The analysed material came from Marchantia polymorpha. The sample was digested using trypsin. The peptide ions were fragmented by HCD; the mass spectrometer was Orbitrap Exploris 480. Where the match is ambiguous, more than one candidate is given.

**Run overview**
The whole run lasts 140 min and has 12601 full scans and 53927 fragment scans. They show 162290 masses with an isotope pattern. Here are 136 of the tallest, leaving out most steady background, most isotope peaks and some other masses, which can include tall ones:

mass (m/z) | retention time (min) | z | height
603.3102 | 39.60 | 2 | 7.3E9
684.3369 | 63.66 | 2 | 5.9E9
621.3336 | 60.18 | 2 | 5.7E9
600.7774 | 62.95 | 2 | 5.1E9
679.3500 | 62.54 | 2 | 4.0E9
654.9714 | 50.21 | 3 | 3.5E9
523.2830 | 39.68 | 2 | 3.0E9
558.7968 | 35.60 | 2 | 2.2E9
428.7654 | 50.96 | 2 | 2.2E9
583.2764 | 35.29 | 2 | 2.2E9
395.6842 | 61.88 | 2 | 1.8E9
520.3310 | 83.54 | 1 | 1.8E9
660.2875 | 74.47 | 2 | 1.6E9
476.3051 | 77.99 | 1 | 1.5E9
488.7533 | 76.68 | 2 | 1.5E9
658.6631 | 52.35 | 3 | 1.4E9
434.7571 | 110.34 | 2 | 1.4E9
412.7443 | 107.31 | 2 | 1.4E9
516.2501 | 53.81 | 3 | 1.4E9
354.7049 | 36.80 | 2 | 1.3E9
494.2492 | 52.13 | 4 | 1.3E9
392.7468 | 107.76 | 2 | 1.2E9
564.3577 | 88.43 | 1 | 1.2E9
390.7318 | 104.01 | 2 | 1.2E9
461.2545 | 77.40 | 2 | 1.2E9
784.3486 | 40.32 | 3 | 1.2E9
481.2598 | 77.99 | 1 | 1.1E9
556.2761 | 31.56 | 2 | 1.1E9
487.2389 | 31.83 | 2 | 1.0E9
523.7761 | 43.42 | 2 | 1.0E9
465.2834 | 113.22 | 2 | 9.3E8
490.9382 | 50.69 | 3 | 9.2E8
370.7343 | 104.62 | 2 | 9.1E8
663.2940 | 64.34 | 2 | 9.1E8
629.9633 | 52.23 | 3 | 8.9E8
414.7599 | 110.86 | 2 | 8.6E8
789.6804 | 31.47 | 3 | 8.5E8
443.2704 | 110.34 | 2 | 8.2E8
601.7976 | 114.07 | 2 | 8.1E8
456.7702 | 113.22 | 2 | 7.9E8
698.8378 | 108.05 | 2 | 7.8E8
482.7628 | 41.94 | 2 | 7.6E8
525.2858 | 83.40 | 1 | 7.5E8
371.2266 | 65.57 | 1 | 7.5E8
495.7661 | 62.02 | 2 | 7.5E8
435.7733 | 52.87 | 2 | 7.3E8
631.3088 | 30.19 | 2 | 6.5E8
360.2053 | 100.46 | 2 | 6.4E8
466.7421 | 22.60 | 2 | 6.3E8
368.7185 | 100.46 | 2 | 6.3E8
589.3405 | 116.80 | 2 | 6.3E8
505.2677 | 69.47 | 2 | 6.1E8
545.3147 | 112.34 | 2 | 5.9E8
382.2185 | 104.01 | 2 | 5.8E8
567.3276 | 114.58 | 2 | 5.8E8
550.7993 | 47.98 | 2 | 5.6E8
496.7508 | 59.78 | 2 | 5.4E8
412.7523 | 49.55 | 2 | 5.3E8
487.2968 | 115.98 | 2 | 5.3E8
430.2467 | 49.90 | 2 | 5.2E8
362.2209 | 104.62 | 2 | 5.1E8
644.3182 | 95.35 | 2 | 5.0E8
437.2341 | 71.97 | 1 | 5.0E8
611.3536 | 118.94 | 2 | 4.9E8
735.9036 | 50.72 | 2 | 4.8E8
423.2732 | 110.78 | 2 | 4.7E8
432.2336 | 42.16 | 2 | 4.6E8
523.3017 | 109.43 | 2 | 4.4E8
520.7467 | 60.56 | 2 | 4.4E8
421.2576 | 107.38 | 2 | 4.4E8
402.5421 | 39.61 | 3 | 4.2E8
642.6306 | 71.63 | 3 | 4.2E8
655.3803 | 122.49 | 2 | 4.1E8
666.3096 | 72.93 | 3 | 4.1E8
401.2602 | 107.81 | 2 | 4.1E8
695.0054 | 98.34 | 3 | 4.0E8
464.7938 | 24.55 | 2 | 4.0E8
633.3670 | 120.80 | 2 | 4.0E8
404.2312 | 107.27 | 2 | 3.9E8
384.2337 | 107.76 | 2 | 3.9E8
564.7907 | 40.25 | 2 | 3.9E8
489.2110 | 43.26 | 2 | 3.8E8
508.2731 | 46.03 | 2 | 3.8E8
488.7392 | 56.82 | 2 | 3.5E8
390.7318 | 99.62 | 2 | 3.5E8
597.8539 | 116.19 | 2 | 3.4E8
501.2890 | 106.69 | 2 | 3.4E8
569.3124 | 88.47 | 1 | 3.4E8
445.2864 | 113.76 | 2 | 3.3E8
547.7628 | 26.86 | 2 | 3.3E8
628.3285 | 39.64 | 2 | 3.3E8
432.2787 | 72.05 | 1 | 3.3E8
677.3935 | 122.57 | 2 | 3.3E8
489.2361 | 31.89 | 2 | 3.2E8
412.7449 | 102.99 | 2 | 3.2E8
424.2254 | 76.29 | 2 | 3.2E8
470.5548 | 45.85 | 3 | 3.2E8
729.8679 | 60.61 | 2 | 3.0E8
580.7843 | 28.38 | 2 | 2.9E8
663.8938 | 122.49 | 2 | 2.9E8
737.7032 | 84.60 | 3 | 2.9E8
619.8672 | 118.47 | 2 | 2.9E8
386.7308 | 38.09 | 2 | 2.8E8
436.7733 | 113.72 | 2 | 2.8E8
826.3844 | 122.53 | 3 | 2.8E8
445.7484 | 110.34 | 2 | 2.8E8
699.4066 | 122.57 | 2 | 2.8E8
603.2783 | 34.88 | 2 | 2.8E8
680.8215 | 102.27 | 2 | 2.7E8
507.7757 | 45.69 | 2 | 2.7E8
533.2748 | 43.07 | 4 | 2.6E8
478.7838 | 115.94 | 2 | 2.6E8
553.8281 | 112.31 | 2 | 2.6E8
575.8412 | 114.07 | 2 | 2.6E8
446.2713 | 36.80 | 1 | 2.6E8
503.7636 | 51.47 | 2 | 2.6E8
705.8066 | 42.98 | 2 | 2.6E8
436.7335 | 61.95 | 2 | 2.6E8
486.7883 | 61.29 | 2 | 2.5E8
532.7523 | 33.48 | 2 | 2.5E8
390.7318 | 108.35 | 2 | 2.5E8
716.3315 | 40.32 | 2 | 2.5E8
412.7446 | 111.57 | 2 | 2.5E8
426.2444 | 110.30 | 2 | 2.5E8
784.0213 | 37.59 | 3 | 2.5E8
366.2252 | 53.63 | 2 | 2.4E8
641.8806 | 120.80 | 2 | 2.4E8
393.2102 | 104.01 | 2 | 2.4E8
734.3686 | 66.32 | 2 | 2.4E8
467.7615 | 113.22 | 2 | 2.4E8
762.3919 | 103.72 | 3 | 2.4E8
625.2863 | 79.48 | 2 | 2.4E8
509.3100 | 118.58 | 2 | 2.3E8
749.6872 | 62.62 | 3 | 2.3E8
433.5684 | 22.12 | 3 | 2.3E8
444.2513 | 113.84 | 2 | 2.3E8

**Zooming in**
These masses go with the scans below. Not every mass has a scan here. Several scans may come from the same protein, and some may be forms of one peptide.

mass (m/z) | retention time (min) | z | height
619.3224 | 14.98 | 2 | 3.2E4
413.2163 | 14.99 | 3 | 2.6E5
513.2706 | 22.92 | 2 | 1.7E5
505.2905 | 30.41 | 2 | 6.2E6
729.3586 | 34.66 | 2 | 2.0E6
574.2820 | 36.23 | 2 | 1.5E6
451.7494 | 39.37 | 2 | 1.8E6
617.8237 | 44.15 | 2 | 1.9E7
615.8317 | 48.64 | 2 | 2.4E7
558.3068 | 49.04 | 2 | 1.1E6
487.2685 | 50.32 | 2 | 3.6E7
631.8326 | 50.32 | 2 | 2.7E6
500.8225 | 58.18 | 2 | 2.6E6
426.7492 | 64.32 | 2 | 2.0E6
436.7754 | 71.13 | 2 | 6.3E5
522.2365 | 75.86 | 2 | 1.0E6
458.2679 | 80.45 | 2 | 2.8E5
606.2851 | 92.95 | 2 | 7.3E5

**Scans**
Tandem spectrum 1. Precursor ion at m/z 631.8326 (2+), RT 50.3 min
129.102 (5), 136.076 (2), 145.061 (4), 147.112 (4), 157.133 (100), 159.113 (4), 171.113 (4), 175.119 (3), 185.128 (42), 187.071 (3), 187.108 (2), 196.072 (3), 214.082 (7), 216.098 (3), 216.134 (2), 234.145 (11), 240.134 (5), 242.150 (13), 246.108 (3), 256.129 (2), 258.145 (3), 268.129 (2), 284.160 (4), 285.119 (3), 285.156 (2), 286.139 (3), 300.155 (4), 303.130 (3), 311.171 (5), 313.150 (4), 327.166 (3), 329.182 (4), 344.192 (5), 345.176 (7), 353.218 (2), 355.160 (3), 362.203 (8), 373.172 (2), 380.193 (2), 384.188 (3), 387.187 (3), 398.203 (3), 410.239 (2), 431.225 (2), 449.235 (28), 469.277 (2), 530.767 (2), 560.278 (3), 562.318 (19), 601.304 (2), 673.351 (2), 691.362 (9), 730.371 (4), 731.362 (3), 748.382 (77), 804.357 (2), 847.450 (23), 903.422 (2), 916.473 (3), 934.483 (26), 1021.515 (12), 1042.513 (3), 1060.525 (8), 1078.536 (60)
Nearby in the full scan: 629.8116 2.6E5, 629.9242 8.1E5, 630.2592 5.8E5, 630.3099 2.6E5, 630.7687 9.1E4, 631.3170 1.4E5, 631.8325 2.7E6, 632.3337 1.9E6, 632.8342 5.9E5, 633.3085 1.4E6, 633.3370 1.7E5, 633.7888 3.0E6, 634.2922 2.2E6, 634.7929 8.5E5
Ranking:
1. ALGSSVGELSQSK	0.99
Source protein: AAA+ ATPase domain-containing protein (AXG93_4201s1410, A0A176WAZ9)
Identified fragments:
157.133 a2
748.382 y7
1078.536 y11
185.128 b2
449.235 y4
934.483 y9
847.450 y8
562.318 y5
242.150 b3
1021.515 y10
234.145 y2
691.362 y6
1060.525 y11-H2O
362.203 y3
345.176 y3-NH3
129.102 y1-H2O
344.192 y3-H2O
240.134 int LGS-H2O
311.171 b4-H2O
147.112 y1
300.155 int GEL
145.061 int GS
329.182 b4
159.113 int SV-CO
730.371 y7-H2O
171.113 int LG
258.145 int LGS
216.098 int SQ
398.203 b5-H2O
286.139 int VGE
303.130 int SQS
187.071 int GE
916.473 y9-H2O
731.362 y7-NH3
387.187 int GELS
285.119 int SQS-H2O
673.351 y6-H2O
187.108 int SV
431.225 y4-H2O
373.172 int SVGE
268.129 int VGE-H2O
530.767 y11-H2O++
216.134 y2-H2O

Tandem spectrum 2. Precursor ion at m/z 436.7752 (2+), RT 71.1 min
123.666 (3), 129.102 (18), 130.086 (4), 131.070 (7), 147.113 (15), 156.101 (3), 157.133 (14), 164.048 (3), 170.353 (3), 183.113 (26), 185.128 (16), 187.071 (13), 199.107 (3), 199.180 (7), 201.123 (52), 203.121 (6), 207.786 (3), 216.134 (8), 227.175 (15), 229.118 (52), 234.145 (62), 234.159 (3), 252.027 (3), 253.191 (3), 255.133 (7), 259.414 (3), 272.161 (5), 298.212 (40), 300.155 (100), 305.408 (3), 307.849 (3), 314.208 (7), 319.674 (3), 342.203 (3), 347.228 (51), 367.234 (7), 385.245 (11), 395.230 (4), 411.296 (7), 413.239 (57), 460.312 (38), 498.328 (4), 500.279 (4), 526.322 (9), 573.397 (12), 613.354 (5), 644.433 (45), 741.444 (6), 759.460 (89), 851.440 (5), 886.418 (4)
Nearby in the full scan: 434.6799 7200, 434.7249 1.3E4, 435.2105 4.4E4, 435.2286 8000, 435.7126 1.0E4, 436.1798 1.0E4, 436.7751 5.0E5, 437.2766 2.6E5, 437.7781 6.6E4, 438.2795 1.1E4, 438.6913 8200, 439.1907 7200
Ranking:
1. IDALLLSK	0.99
Source protein: Reticulon-like protein (Mp_6g03260, A0AAF6BN29)
Identified fragments:
300.155 b3
759.460 y7
234.145 y2
413.239 b4
229.118 b2
201.123 a2
347.228 y3
644.433 y6
298.212 int ALL
460.312 y4
129.102 y1-H2O
185.128 int AL
227.175 int LL
147.113 y1
157.133 int AL-CO
187.071 int DA
573.397 y5
385.245 a4
526.322 b5
216.134 y2-H2O
199.180 int LL-CO
411.296 int ALLL
314.208 y6-NH3++
741.444 y7-H2O
272.161 a3
130.086 y1-NH3
498.328 a5
395.230 b4-H2O

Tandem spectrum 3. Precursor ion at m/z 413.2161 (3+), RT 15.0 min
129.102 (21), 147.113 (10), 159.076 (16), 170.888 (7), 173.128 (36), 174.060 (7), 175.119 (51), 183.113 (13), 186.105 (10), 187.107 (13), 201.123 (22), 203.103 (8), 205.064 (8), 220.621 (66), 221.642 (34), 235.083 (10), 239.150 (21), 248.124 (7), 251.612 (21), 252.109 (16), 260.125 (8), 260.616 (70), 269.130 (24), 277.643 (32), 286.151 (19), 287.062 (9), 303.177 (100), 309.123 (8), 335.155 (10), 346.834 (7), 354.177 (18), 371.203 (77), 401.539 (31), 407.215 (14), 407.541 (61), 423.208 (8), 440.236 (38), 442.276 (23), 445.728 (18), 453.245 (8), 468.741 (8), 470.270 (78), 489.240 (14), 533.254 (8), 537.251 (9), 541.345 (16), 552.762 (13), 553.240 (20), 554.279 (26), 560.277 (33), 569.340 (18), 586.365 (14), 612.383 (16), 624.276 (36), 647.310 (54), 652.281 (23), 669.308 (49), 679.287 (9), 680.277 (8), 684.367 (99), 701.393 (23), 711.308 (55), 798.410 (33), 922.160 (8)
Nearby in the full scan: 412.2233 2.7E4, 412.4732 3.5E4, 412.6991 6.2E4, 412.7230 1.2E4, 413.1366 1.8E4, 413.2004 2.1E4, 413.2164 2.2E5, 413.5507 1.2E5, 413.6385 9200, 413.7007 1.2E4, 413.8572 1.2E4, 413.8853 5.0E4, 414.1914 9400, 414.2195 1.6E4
Ranking:
1. VRDVVDNHQR	0.99
Source protein: Magnesium transporter CorA-like family protein (MARPO_0130s0010, A0A2R6W870)
Identified fragments:
303.177 y2
684.367 b6
470.270 b4
371.203 b3
220.621 y3++
407.541 parent-NH3+++
175.119 y1
669.308 y5
440.236 y3
798.410 b7
277.643 y4++
554.279 y4
269.130 y4-NH3++
442.276 a4
652.281 y5-NH3
239.150 b2-NH3
286.151 y2-NH3
354.177 b3-NH3
569.340 b5
252.109 int NH
541.345 a5
407.215 parent-H2O+++
335.155 y5++
186.105 b3++
537.251 y4-NH3
423.208 y3-NH3
453.245 b4-NH3

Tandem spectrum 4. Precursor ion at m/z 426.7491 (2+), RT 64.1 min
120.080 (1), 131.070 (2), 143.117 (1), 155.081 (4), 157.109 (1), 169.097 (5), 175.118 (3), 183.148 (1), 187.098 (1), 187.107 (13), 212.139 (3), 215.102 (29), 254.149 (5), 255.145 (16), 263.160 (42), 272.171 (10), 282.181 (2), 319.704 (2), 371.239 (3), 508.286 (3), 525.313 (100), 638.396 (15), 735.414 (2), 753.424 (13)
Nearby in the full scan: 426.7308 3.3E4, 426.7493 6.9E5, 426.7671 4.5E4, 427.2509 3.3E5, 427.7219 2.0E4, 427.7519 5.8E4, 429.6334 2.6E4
Ranking:
1. VDLPGVPR	0.99
Source protein: WD repeat-containing protein 74 (AXG93_1842s1160, A0A176WGD3)
Identified fragments:
525.313 y5
263.160 y5++
215.102 b2
255.145 y2-NH3
638.396 y6
187.107 a2
753.424 y7
272.171 y2
254.149 int PGV
155.081 int PG
175.118 y1
371.239 y3
508.286 y5-NH3
319.704 y6++
735.414 y7-H2O
157.109 y1-H2O

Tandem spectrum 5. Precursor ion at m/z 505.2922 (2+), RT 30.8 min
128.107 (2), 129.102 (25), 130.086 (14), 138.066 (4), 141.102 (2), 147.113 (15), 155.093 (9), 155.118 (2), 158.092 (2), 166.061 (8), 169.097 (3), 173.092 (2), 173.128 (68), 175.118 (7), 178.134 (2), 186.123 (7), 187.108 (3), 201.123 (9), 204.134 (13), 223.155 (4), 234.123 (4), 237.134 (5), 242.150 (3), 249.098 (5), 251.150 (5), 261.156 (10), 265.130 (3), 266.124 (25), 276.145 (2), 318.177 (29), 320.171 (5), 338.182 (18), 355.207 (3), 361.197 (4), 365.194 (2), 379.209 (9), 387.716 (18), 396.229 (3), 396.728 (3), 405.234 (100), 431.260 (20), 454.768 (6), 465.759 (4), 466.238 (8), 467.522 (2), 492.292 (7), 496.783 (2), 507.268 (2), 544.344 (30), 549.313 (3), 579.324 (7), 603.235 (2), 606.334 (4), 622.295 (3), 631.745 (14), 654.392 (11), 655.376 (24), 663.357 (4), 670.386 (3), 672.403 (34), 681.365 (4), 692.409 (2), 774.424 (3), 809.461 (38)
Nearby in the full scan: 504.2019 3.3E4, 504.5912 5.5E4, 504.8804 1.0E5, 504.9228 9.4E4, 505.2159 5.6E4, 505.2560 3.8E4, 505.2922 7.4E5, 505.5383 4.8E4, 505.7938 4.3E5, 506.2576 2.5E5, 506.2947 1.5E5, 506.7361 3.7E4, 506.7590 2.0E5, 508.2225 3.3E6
Ranking:
1. TVHQLLGGGK	0.99
Source protein: Reticulon-like protein (Mp_6g03260, A0AAF6BN29)
Identified fragments:
405.234 y8++
173.128 a2
809.461 y8
672.403 y7
544.344 y6
318.177 y4
129.102 y1-H2O
266.124 int HQ
655.376 y7-NH3
431.260 y5
338.182 b3
147.113 y1
130.086 y1-NH3
204.134 y2
261.156 y3
379.209 int HQL
201.123 b2
466.238 b4
492.292 int HQLL
579.324 b5
186.123 y2-H2O
454.768 y9++
320.171 b3-H2O
237.134 int VH
187.108 y2-NH3
242.150 int QL
365.194 int VHQ
496.783 parent-NH3++
692.409 b6

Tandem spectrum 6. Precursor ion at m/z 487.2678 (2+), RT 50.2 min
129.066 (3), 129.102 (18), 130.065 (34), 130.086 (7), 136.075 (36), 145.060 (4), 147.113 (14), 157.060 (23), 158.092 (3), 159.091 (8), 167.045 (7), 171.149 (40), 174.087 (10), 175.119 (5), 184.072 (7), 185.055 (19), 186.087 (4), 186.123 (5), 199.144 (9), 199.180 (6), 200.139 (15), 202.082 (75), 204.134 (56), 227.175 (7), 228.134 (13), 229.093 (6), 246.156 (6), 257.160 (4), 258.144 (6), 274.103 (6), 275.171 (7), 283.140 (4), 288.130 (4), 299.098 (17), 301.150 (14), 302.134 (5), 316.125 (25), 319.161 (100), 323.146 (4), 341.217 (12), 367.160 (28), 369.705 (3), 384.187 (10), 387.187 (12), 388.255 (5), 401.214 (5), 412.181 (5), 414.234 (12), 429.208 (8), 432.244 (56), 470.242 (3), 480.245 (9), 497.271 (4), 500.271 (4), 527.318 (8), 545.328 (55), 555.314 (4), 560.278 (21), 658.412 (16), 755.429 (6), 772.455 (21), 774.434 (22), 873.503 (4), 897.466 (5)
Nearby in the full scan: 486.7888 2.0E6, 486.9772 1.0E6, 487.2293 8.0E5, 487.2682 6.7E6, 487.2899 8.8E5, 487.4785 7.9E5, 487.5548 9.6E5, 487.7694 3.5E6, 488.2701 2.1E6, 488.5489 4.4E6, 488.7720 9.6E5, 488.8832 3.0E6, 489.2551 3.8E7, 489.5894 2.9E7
Ranking: no confident match

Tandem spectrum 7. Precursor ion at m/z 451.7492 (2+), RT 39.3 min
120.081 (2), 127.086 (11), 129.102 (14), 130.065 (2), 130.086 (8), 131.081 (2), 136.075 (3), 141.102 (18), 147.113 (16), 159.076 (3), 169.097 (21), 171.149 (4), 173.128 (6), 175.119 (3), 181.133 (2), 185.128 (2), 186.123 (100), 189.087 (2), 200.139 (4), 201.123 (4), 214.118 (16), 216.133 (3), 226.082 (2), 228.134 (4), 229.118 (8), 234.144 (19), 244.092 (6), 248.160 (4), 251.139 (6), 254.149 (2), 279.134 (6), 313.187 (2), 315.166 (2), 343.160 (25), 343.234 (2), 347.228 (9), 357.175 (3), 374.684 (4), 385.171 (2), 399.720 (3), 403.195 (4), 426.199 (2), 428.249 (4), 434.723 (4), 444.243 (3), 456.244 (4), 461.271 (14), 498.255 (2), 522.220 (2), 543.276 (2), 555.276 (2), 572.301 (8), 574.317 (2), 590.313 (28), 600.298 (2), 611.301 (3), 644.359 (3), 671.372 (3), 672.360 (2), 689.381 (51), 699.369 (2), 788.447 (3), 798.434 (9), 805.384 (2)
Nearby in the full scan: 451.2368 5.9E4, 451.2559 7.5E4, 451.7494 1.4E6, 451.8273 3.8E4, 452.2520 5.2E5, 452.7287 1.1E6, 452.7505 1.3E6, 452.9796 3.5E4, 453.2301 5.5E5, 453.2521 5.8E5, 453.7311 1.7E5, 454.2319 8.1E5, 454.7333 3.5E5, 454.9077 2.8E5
Ranking:
1. NVVENLSK	0.99
Source protein: Reticulon-like protein (Mp_6g03260, A0AAF6BN29)
Identified fragments:
186.123 a2
689.381 y6
590.313 y5
343.160 int VEN
234.144 y2
214.118 b2
147.113 y1
129.102 y1-H2O
461.271 y4
347.228 y3
130.086 y1-NH3
572.301 y5-H2O
229.118 int VE
244.092 int EN
173.128 int LS-CO
456.244 int VENL
228.134 int NL
200.139 int NL-CO
201.123 int LS
444.243 y4-NH3
216.133 y2-H2O
357.175 int ENL
671.372 y6-H2O
788.447 y7
315.166 int NLS
313.187 b3
226.082 int EN-H2O
672.360 y6-NH3

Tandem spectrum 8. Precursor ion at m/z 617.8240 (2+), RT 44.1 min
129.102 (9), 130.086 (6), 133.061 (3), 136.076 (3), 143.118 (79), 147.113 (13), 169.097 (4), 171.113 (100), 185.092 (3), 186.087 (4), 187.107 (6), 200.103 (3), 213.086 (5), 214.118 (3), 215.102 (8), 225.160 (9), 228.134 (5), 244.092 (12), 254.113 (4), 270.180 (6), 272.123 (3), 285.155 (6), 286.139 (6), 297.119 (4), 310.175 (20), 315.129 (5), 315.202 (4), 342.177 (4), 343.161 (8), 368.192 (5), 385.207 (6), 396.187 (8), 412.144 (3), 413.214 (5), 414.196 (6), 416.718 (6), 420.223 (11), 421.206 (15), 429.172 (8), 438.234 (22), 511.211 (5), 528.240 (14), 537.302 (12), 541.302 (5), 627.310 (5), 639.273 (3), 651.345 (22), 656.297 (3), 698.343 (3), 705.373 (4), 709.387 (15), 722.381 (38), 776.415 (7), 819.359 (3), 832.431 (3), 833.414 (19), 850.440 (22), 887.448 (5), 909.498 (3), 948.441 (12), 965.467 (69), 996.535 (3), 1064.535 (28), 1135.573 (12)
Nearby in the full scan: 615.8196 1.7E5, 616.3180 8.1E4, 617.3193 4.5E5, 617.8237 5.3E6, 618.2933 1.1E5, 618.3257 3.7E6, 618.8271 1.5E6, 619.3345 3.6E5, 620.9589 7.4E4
Ranking:
1. VAVDQANVQYK	0.99
Source protein: Reticulon-like protein (Mp_6g03260, A0AAF6BN29)
Identified fragments:
171.113 b2
143.118 a2
965.467 y8
722.381 y6
1064.535 y9
438.234 y3
651.345 y5
850.440 y7
310.175 y2
833.414 y7-NH3
421.206 y3-NH3
147.113 y1
244.092 int DQ
537.302 y4
1135.573 y10
948.441 y8-NH3
420.223 y3-H2O
129.102 y1-H2O
215.102 int VD
429.172 int DQAN
343.161 int VDQ
286.139 int AVD
414.196 int AVDQ
385.207 b4
270.180 b3
285.155 int ANV
130.086 y1-NH3
187.107 int VD-CO
413.214 int QANV
315.129 int DQA
228.134 int VQ
342.177 int NVQ
186.087 int AN
136.076 imm(Y)
698.343 b7
214.118 int NV
200.103 int QA

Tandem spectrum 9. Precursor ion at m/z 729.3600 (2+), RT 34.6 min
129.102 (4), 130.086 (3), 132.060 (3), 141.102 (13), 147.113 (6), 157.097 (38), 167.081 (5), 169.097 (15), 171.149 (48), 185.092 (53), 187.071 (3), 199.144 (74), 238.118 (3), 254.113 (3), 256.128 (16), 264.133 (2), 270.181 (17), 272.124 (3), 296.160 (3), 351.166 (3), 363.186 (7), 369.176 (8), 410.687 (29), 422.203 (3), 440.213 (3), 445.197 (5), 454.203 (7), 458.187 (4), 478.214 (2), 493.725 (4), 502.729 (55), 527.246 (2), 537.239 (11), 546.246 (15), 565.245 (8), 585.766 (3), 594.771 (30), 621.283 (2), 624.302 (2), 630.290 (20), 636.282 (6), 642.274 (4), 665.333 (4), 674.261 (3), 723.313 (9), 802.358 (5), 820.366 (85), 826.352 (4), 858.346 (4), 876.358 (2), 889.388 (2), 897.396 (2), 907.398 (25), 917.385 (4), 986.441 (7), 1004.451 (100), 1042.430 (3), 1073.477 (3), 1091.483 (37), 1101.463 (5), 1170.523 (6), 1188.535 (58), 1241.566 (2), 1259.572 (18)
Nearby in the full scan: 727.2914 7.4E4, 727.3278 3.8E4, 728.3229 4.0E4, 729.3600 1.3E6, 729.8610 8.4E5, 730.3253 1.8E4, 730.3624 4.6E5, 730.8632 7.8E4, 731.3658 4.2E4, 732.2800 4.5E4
Ranking:
1. VVAPSPSPSASDSEK	0.99
Source protein: RNA helicase (AXG93_2121s1020, A0A176WBH0)
Identified fragments:
1004.451 y10
820.366 y8
199.144 b2
1188.535 y12
502.729 y10++
185.092 int PS
171.149 a2
157.097 int PS-CO
1091.483 y11
594.771 y12++
410.687 y8++
907.398 y9
630.290 y13++
1259.572 y13
270.181 b3
256.128 int APS
169.097 int AP
546.246 y11++
141.102 int AP-CO
537.239 y11-H2O++
723.313 y7
369.176 int PSPS
565.245 y5
986.441 y10-H2O
363.186 y3
454.203 y9++
1170.523 y12-H2O
147.113 y1
636.282 y6
167.081 int PS-H2O
802.358 y8-H2O
445.197 y9-H2O++
493.725 y10-H2O++
458.187 int PSASD
129.102 y1-H2O
1073.477 y11-H2O
272.124 int SPS
238.118 int APS-H2O
440.213 int PSPSA
585.766 y12-H2O++
130.086 y1-NH3
254.113 int SPS-H2O
621.283 y13-H2O++
889.388 y9-H2O
1241.566 y13-H2O
527.246 int PSPSAS
478.214 y4

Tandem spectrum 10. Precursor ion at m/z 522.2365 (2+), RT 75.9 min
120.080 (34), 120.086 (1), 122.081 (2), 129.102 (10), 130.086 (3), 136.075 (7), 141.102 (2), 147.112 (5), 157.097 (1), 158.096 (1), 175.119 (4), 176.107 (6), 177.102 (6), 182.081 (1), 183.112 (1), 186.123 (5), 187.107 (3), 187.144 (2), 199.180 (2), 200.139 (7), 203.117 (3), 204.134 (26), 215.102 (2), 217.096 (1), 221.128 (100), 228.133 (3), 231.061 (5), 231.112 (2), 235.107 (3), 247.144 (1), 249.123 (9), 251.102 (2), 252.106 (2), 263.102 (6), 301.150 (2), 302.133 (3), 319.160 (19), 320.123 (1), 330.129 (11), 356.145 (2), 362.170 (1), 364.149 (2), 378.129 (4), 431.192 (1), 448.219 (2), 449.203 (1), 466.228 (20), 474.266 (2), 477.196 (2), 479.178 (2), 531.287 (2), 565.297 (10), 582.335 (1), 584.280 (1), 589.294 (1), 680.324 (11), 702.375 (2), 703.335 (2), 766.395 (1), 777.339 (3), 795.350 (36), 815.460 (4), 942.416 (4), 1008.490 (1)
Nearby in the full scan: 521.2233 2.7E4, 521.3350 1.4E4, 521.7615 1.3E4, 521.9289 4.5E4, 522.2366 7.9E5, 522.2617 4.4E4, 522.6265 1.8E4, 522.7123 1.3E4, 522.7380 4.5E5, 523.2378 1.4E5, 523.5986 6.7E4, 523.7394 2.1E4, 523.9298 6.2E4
Ranking:
1. TFDDVFDGK	0.99
Source protein: RNA helicase (AXG93_2121s1020, A0A176WBH0)
Identified fragments:
221.128 a2
795.350 y7
120.080 imm(F)
204.134 y2
466.228 y4
319.160 y3
680.324 y6
330.129 int DDV
129.102 y1-H2O
565.297 y5
249.123 b2
263.102 int FD
147.112 y1
186.123 y2-H2O
231.061 int DD
378.129 int FDD
942.416 y8
187.107 y2-NH3
302.133 y3-NH3
777.339 y7-H2O
130.086 y1-NH3
235.107 int FD-CO
448.219 y4-H2O
477.196 int FDDV
301.150 y3-H2O
215.102 int DV
364.149 b3
231.112 b2-H2O
479.178 b4
362.170 int DVF
449.203 y4-NH3
247.144 int VF
320.123 int FDG

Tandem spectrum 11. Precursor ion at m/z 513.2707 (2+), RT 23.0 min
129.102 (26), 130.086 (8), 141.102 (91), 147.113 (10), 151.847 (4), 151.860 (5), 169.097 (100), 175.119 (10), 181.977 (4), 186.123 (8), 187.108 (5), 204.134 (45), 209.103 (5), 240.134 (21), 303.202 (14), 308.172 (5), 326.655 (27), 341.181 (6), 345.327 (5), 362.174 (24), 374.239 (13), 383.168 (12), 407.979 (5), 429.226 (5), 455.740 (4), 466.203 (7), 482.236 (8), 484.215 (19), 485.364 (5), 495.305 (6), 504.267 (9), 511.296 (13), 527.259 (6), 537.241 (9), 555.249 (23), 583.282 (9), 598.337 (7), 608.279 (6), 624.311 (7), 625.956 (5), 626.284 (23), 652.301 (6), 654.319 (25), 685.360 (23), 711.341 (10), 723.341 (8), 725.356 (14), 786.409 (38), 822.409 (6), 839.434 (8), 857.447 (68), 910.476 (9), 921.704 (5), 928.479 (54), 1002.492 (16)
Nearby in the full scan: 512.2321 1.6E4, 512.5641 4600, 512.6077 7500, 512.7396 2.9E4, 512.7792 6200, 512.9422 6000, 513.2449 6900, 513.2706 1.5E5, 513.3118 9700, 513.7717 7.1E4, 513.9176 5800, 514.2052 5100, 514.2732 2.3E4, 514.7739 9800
Ranking:
1. PAATSSHAVGK	0.99
Source protein: Reticulon-like protein (Mp_6g03260, A0AAF6BN29)
Identified fragments:
169.097 b2
141.102 a2
857.447 y9
928.479 y10
204.134 y2
786.409 y8
326.655 b7++
129.102 y1-H2O
362.174 b8++
685.360 y7
240.134 b3
303.202 y3
374.239 y4
511.296 y5
383.168 int SSHA
147.113 y1
504.267 parent-H2O++
910.476 y10-H2O
723.341 b8
839.434 y9-H2O
186.123 y2-H2O
130.086 y1-NH3
624.311 a7
341.181 b4
652.301 b7
822.409 b9
308.172 int HAV
429.226 y9++
209.103 int HA
187.108 y2-NH3
455.740 y10-H2O++

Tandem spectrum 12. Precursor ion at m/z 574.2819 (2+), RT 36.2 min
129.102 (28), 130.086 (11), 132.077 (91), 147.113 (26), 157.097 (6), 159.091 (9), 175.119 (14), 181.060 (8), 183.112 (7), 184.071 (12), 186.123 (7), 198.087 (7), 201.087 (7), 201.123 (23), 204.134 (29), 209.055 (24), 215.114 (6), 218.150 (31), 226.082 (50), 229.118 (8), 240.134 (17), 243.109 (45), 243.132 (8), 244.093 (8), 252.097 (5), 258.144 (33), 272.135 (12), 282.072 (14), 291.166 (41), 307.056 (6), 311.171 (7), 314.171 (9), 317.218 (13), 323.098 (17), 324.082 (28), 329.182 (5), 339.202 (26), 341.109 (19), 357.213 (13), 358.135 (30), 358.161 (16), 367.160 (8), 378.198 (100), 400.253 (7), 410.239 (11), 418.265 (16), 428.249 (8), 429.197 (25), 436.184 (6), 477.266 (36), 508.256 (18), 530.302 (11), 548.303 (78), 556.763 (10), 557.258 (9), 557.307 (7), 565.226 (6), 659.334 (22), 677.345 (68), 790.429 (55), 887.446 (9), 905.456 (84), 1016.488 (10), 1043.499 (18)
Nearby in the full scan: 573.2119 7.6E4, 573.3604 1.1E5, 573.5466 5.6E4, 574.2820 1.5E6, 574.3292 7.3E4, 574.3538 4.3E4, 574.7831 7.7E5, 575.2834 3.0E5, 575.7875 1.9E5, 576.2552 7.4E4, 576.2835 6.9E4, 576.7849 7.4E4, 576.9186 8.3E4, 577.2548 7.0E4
Ranking:
1. NQDLEAVSSGK	0.99
Source protein: AAA+ ATPase domain-containing protein (AXG93_4201s1410, A0A176WAZ9)
Identified fragments:
378.198 y4
905.456 y9
548.303 y6
677.345 y7
790.429 y8
226.082 b2-NH3
243.109 b2
291.166 y3
477.266 y5
258.144 int AVS
358.135 b3
204.134 y2
129.102 y1-H2O
147.113 y1
429.197 int DLEA
201.123 int DL-CO
659.334 y7-H2O
341.109 b3-NH3
508.256 y10-H2O++
240.134 int AVS-H2O
358.161 int DLE
130.086 y1-NH3
1016.488 y10-NH3
887.446 y9-H2O
314.171 int LEA
229.118 int DL
243.132 int LE
244.093 int QD
186.123 y2-H2O
201.087 int EA
215.114 a2

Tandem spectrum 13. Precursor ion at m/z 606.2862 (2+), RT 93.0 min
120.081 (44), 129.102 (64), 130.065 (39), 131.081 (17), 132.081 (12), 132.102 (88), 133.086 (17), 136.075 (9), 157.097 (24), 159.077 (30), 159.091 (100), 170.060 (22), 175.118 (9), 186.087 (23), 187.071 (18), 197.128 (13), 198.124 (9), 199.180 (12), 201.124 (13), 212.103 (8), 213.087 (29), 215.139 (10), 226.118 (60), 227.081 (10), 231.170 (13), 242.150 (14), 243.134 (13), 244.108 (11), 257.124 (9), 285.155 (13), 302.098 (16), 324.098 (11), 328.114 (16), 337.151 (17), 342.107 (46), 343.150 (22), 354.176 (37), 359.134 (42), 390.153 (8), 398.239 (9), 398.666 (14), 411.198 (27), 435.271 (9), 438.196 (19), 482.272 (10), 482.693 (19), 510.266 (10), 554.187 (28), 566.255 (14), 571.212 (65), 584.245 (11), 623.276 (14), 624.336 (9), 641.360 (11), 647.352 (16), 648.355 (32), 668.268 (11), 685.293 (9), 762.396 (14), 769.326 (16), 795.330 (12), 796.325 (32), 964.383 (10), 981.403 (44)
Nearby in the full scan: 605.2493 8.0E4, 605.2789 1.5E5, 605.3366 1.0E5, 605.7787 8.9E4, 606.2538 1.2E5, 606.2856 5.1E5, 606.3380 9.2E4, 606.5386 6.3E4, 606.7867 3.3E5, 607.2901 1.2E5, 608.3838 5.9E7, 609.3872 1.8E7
Ranking:
1. WGDPDPQQGVL	0.99
Source protein: WD repeat-containing protein 74 (AXG93_1842s1160, A0A176WGD3)
Identified fragments:
159.091 imm(W)
132.102 y1
571.212 b5
981.403 b9
359.134 b3
354.176 int PQQ
796.325 b7
411.198 int PQQG
438.196 int PDPQ
328.114 int DPD
623.276 int PDPQQG
566.255 int PDPQQ
231.170 y2
285.155 int QGV
641.360 y6
244.108 b2
668.268 b6
510.266 int PQQGV
964.383 b9-NH3
398.239 y4-H2O
624.336 y6-NH3

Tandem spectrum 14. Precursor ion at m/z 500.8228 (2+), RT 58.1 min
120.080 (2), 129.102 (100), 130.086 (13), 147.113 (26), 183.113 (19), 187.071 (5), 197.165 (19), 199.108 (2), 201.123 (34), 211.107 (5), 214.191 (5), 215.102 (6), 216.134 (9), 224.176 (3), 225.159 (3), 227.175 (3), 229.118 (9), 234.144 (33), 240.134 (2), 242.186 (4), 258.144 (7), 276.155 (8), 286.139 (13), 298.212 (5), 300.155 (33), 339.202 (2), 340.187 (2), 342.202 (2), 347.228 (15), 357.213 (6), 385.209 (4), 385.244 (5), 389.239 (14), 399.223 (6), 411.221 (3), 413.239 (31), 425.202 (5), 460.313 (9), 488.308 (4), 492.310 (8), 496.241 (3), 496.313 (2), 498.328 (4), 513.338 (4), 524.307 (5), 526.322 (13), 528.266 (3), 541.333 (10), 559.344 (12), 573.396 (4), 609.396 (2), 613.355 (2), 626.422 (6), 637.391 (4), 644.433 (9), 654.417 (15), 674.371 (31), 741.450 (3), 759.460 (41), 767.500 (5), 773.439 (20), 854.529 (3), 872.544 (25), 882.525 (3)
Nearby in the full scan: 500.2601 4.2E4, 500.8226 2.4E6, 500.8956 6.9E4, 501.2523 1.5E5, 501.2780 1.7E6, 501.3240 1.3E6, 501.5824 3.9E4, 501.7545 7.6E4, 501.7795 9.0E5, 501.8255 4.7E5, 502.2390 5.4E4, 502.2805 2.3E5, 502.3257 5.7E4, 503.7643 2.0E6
Against scan 2, the neutral mass is about 128.10 Da heavier. Recurring here: that scan's y1, y2, y3, y4, y5, y6 and y7. Moved by the same mass: scan 2's b2 to 357.213 (b3 here), b4 to 541.333 (b5 here), b5 to 654.417 (b6 here).
Ranking:
1. KIDALLLSK	0.99
Source protein: Reticulon-like protein (Mp_6g03260, A0AAF6BN29)
Identified fragments:
129.102 y1-H2O
759.460 y7
234.144 y2
300.155 int IDA
413.239 int IDAL
147.113 y1
872.544 y8
347.228 y3
654.417 b6
130.086 y1-NH3
541.333 b5
460.313 y4
216.134 y2-H2O
644.433 y6
492.310 parent-NH3++
626.422 y6-H2O
357.213 b3
298.212 int ALL
214.191 a2
767.500 b7
524.307 b5-NH3
242.186 b2
573.396 y5
637.391 b6-NH3
513.338 a5
411.221 b4-NH3
741.450 y7-H2O
224.176 b2-H2O
225.159 b2-NH3
854.529 b8
340.187 b3-NH3
339.202 b3-H2O

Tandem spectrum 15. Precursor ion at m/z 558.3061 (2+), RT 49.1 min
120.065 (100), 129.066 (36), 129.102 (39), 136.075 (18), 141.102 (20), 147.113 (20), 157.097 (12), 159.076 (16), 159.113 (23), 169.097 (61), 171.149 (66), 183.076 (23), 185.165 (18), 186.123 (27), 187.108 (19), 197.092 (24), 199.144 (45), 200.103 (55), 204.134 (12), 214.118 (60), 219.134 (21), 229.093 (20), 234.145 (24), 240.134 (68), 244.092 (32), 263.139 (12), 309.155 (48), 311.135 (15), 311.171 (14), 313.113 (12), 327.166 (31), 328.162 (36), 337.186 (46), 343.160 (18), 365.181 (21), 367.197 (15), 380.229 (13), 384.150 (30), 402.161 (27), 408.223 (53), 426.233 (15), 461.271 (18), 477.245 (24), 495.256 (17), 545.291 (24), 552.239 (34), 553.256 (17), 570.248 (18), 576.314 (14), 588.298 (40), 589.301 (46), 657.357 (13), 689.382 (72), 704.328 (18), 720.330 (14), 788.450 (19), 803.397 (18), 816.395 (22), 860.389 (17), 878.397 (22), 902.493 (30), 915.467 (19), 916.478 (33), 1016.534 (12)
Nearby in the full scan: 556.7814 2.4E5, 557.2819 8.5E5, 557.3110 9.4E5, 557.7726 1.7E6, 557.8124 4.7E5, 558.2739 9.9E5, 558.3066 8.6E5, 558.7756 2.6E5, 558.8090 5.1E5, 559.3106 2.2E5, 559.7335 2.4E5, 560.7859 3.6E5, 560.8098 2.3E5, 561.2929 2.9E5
Compared with scan 7, the neutral mass is about 213.11 Da heavier. The peaks in common include scan 7's y1, y2, y4, y6 and y7.
Ranking:
1. VNNVVENLSK	0.99
Source protein: Reticulon-like protein (Mp_6g03260, A0AAF6BN29)
Identified fragments:
689.382 y6
214.118 b2
129.102 y1-H2O
328.162 b3
902.493 y8
186.123 a2
197.092 b2-NH3
234.145 y2
147.113 y1
788.450 y7
461.271 y4
311.135 b3-NH3
1016.534 y9

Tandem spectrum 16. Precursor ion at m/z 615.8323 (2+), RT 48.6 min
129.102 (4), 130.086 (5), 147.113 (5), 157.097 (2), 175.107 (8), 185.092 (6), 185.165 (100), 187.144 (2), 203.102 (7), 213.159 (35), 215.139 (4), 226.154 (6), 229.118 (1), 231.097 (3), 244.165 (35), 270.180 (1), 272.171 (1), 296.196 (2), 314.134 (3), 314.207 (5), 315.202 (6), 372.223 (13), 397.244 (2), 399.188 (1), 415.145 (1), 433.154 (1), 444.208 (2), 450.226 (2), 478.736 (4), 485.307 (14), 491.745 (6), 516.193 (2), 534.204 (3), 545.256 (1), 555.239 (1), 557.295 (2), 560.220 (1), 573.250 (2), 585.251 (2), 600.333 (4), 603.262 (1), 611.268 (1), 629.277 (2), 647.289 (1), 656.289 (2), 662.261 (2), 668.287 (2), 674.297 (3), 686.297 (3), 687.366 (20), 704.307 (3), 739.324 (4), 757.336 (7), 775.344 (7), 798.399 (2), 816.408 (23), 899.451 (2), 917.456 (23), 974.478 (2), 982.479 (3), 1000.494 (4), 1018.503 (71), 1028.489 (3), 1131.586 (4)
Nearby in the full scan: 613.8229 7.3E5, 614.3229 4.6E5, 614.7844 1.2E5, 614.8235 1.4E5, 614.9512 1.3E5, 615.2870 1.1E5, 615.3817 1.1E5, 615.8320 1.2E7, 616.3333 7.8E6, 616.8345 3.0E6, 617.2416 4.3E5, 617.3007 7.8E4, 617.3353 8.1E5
Ranking:
1. VITTESDLGAPK	0.99
Source protein: WD repeat-containing protein 74 (AXG93_1842s1160, A0A176WGD3)
Identified fragments:
185.165 a2
1018.503 y10
244.165 y2
213.159 b2
816.408 y8
917.456 y9
687.366 y7
485.307 y5
372.223 y4
175.107 int TT-CO
203.102 int TT
315.202 y3
185.092 int TT-H2O
226.154 y2-H2O
130.086 y1-NH3
147.113 y1
314.207 b3
1000.494 y10-H2O
215.139 int IT
1131.586 y11
129.102 y1-H2O
600.333 y6
231.097 int TE
187.144 int IT-CO
798.399 y8-H2O
296.196 b3-H2O
557.295 y11-H2O++
397.244 b4-H2O
450.226 y9-H2O++
899.451 y9-H2O
433.154 int TESD
229.118 int DL

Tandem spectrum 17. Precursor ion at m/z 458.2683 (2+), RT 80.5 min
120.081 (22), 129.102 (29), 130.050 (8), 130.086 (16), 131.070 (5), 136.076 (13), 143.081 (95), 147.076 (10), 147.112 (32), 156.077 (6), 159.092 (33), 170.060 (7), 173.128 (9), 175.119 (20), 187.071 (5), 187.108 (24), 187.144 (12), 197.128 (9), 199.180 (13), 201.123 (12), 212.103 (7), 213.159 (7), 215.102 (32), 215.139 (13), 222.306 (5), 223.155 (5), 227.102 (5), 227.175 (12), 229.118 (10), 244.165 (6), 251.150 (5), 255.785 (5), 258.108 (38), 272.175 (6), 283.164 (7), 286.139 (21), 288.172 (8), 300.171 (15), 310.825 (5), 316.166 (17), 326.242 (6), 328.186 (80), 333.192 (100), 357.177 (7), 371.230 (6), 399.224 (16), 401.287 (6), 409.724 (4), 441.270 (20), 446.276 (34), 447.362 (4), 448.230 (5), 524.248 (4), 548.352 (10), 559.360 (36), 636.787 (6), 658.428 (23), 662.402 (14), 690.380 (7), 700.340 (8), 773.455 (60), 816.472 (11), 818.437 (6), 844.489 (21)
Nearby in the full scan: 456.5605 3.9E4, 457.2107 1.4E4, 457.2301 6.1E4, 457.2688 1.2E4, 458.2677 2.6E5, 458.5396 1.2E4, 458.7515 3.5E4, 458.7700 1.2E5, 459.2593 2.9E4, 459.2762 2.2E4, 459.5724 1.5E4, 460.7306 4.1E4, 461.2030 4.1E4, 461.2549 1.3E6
Ranking:
1. AADVLLWK	0.99
Source protein: Reticulon-like protein (Mp_6g03260, A0AAF6BN29)
Identified fragments:
333.192 y2
143.081 b2
328.186 int DVL
773.455 y6
258.108 b3
559.360 y4
446.276 y3
159.092 imm(W)
215.102 int DV
147.112 y1
129.102 y1-H2O
187.108 int DV-CO
658.428 y5
286.139 int ADV
844.489 y7
441.270 int DVLL
316.166 y2-NH3
130.086 y1-NH3
399.224 int ADVL
300.171 int LW
199.180 int LL-CO
227.175 int LL
213.159 int VL
357.177 b4
272.175 int LW-CO
326.242 int VLL
187.071 int AD

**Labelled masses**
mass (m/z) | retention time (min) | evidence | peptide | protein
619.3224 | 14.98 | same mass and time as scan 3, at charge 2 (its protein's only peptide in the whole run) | VRDVVDNHQR | Magnesium transporter CorA-like family protein (A0A2R6W870) (rests on one peptide)
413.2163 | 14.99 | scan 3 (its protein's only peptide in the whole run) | VRDVVDNHQR | Magnesium transporter CorA-like family protein (A0A2R6W870) (rests on one peptide)
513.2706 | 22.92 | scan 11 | PAATSSHAVGK | Reticulon-like protein (A0AAF6BN29)
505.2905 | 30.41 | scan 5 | TVHQLLGGGK | Reticulon-like protein (A0AAF6BN29)
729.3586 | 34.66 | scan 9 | VVAPSPSPSASDSEK | RNA helicase (A0A176WBH0)
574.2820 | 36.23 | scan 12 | NQDLEAVSSGK | AAA+ ATPase domain-containing protein (A0A176WAZ9)
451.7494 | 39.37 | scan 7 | NVVENLSK | Reticulon-like protein (A0AAF6BN29)
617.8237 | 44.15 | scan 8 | VAVDQANVQYK | Reticulon-like protein (A0AAF6BN29)
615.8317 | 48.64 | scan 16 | VITTESDLGAPK | WD repeat-containing protein 74 (A0A176WGD3)
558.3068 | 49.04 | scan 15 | VNNVVENLSK | Reticulon-like protein (A0AAF6BN29)
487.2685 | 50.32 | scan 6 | unlabelled | -
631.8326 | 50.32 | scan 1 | ALGSSVGELSQSK | AAA+ ATPase domain-containing protein (A0A176WAZ9)
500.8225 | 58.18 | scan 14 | KIDALLLSK | Reticulon-like protein (A0AAF6BN29)
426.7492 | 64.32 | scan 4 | VDLPGVPR | WD repeat-containing protein 74 (A0A176WGD3)
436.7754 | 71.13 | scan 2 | IDALLLSK | Reticulon-like protein (A0AAF6BN29)
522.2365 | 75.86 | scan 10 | TFDDVFDGK | RNA helicase (A0A176WBH0)
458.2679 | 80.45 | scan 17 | AADVLLWK | Reticulon-like protein (A0AAF6BN29)
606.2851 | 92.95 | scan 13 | WGDPDPQQGVL | WD repeat-containing protein 74 (A0A176WGD3)

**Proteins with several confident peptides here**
- Scans 1 and 12: 2 peptides of AAA+ ATPase domain-containing protein (AXG93_4201s1410, A0A176WAZ9). These scans cover residues 117-127 and 175-187 of its 888 residues.
- Scans 2, 5, 7, 8, 11, 14, 15 and 17: 8 peptides of Reticulon-like protein (Mp_6g03260, A0AAF6BN29). These scans cover residues 14-23, 25-35, 47-64 and 212-231 of its 243 residues.
- Scans 4, 13 and 16: 3 peptides of WD repeat-containing protein 74 (AXG93_1842s1160, A0A176WGD3). These scans cover residues 7-14, 45-56 and 61-71 of its 482 residues.
- Scans 9 and 10: 2 peptides of RNA helicase (AXG93_2121s1020, A0A176WBH0). These scans cover residues 19-33 and 136-144 of its 679 residues.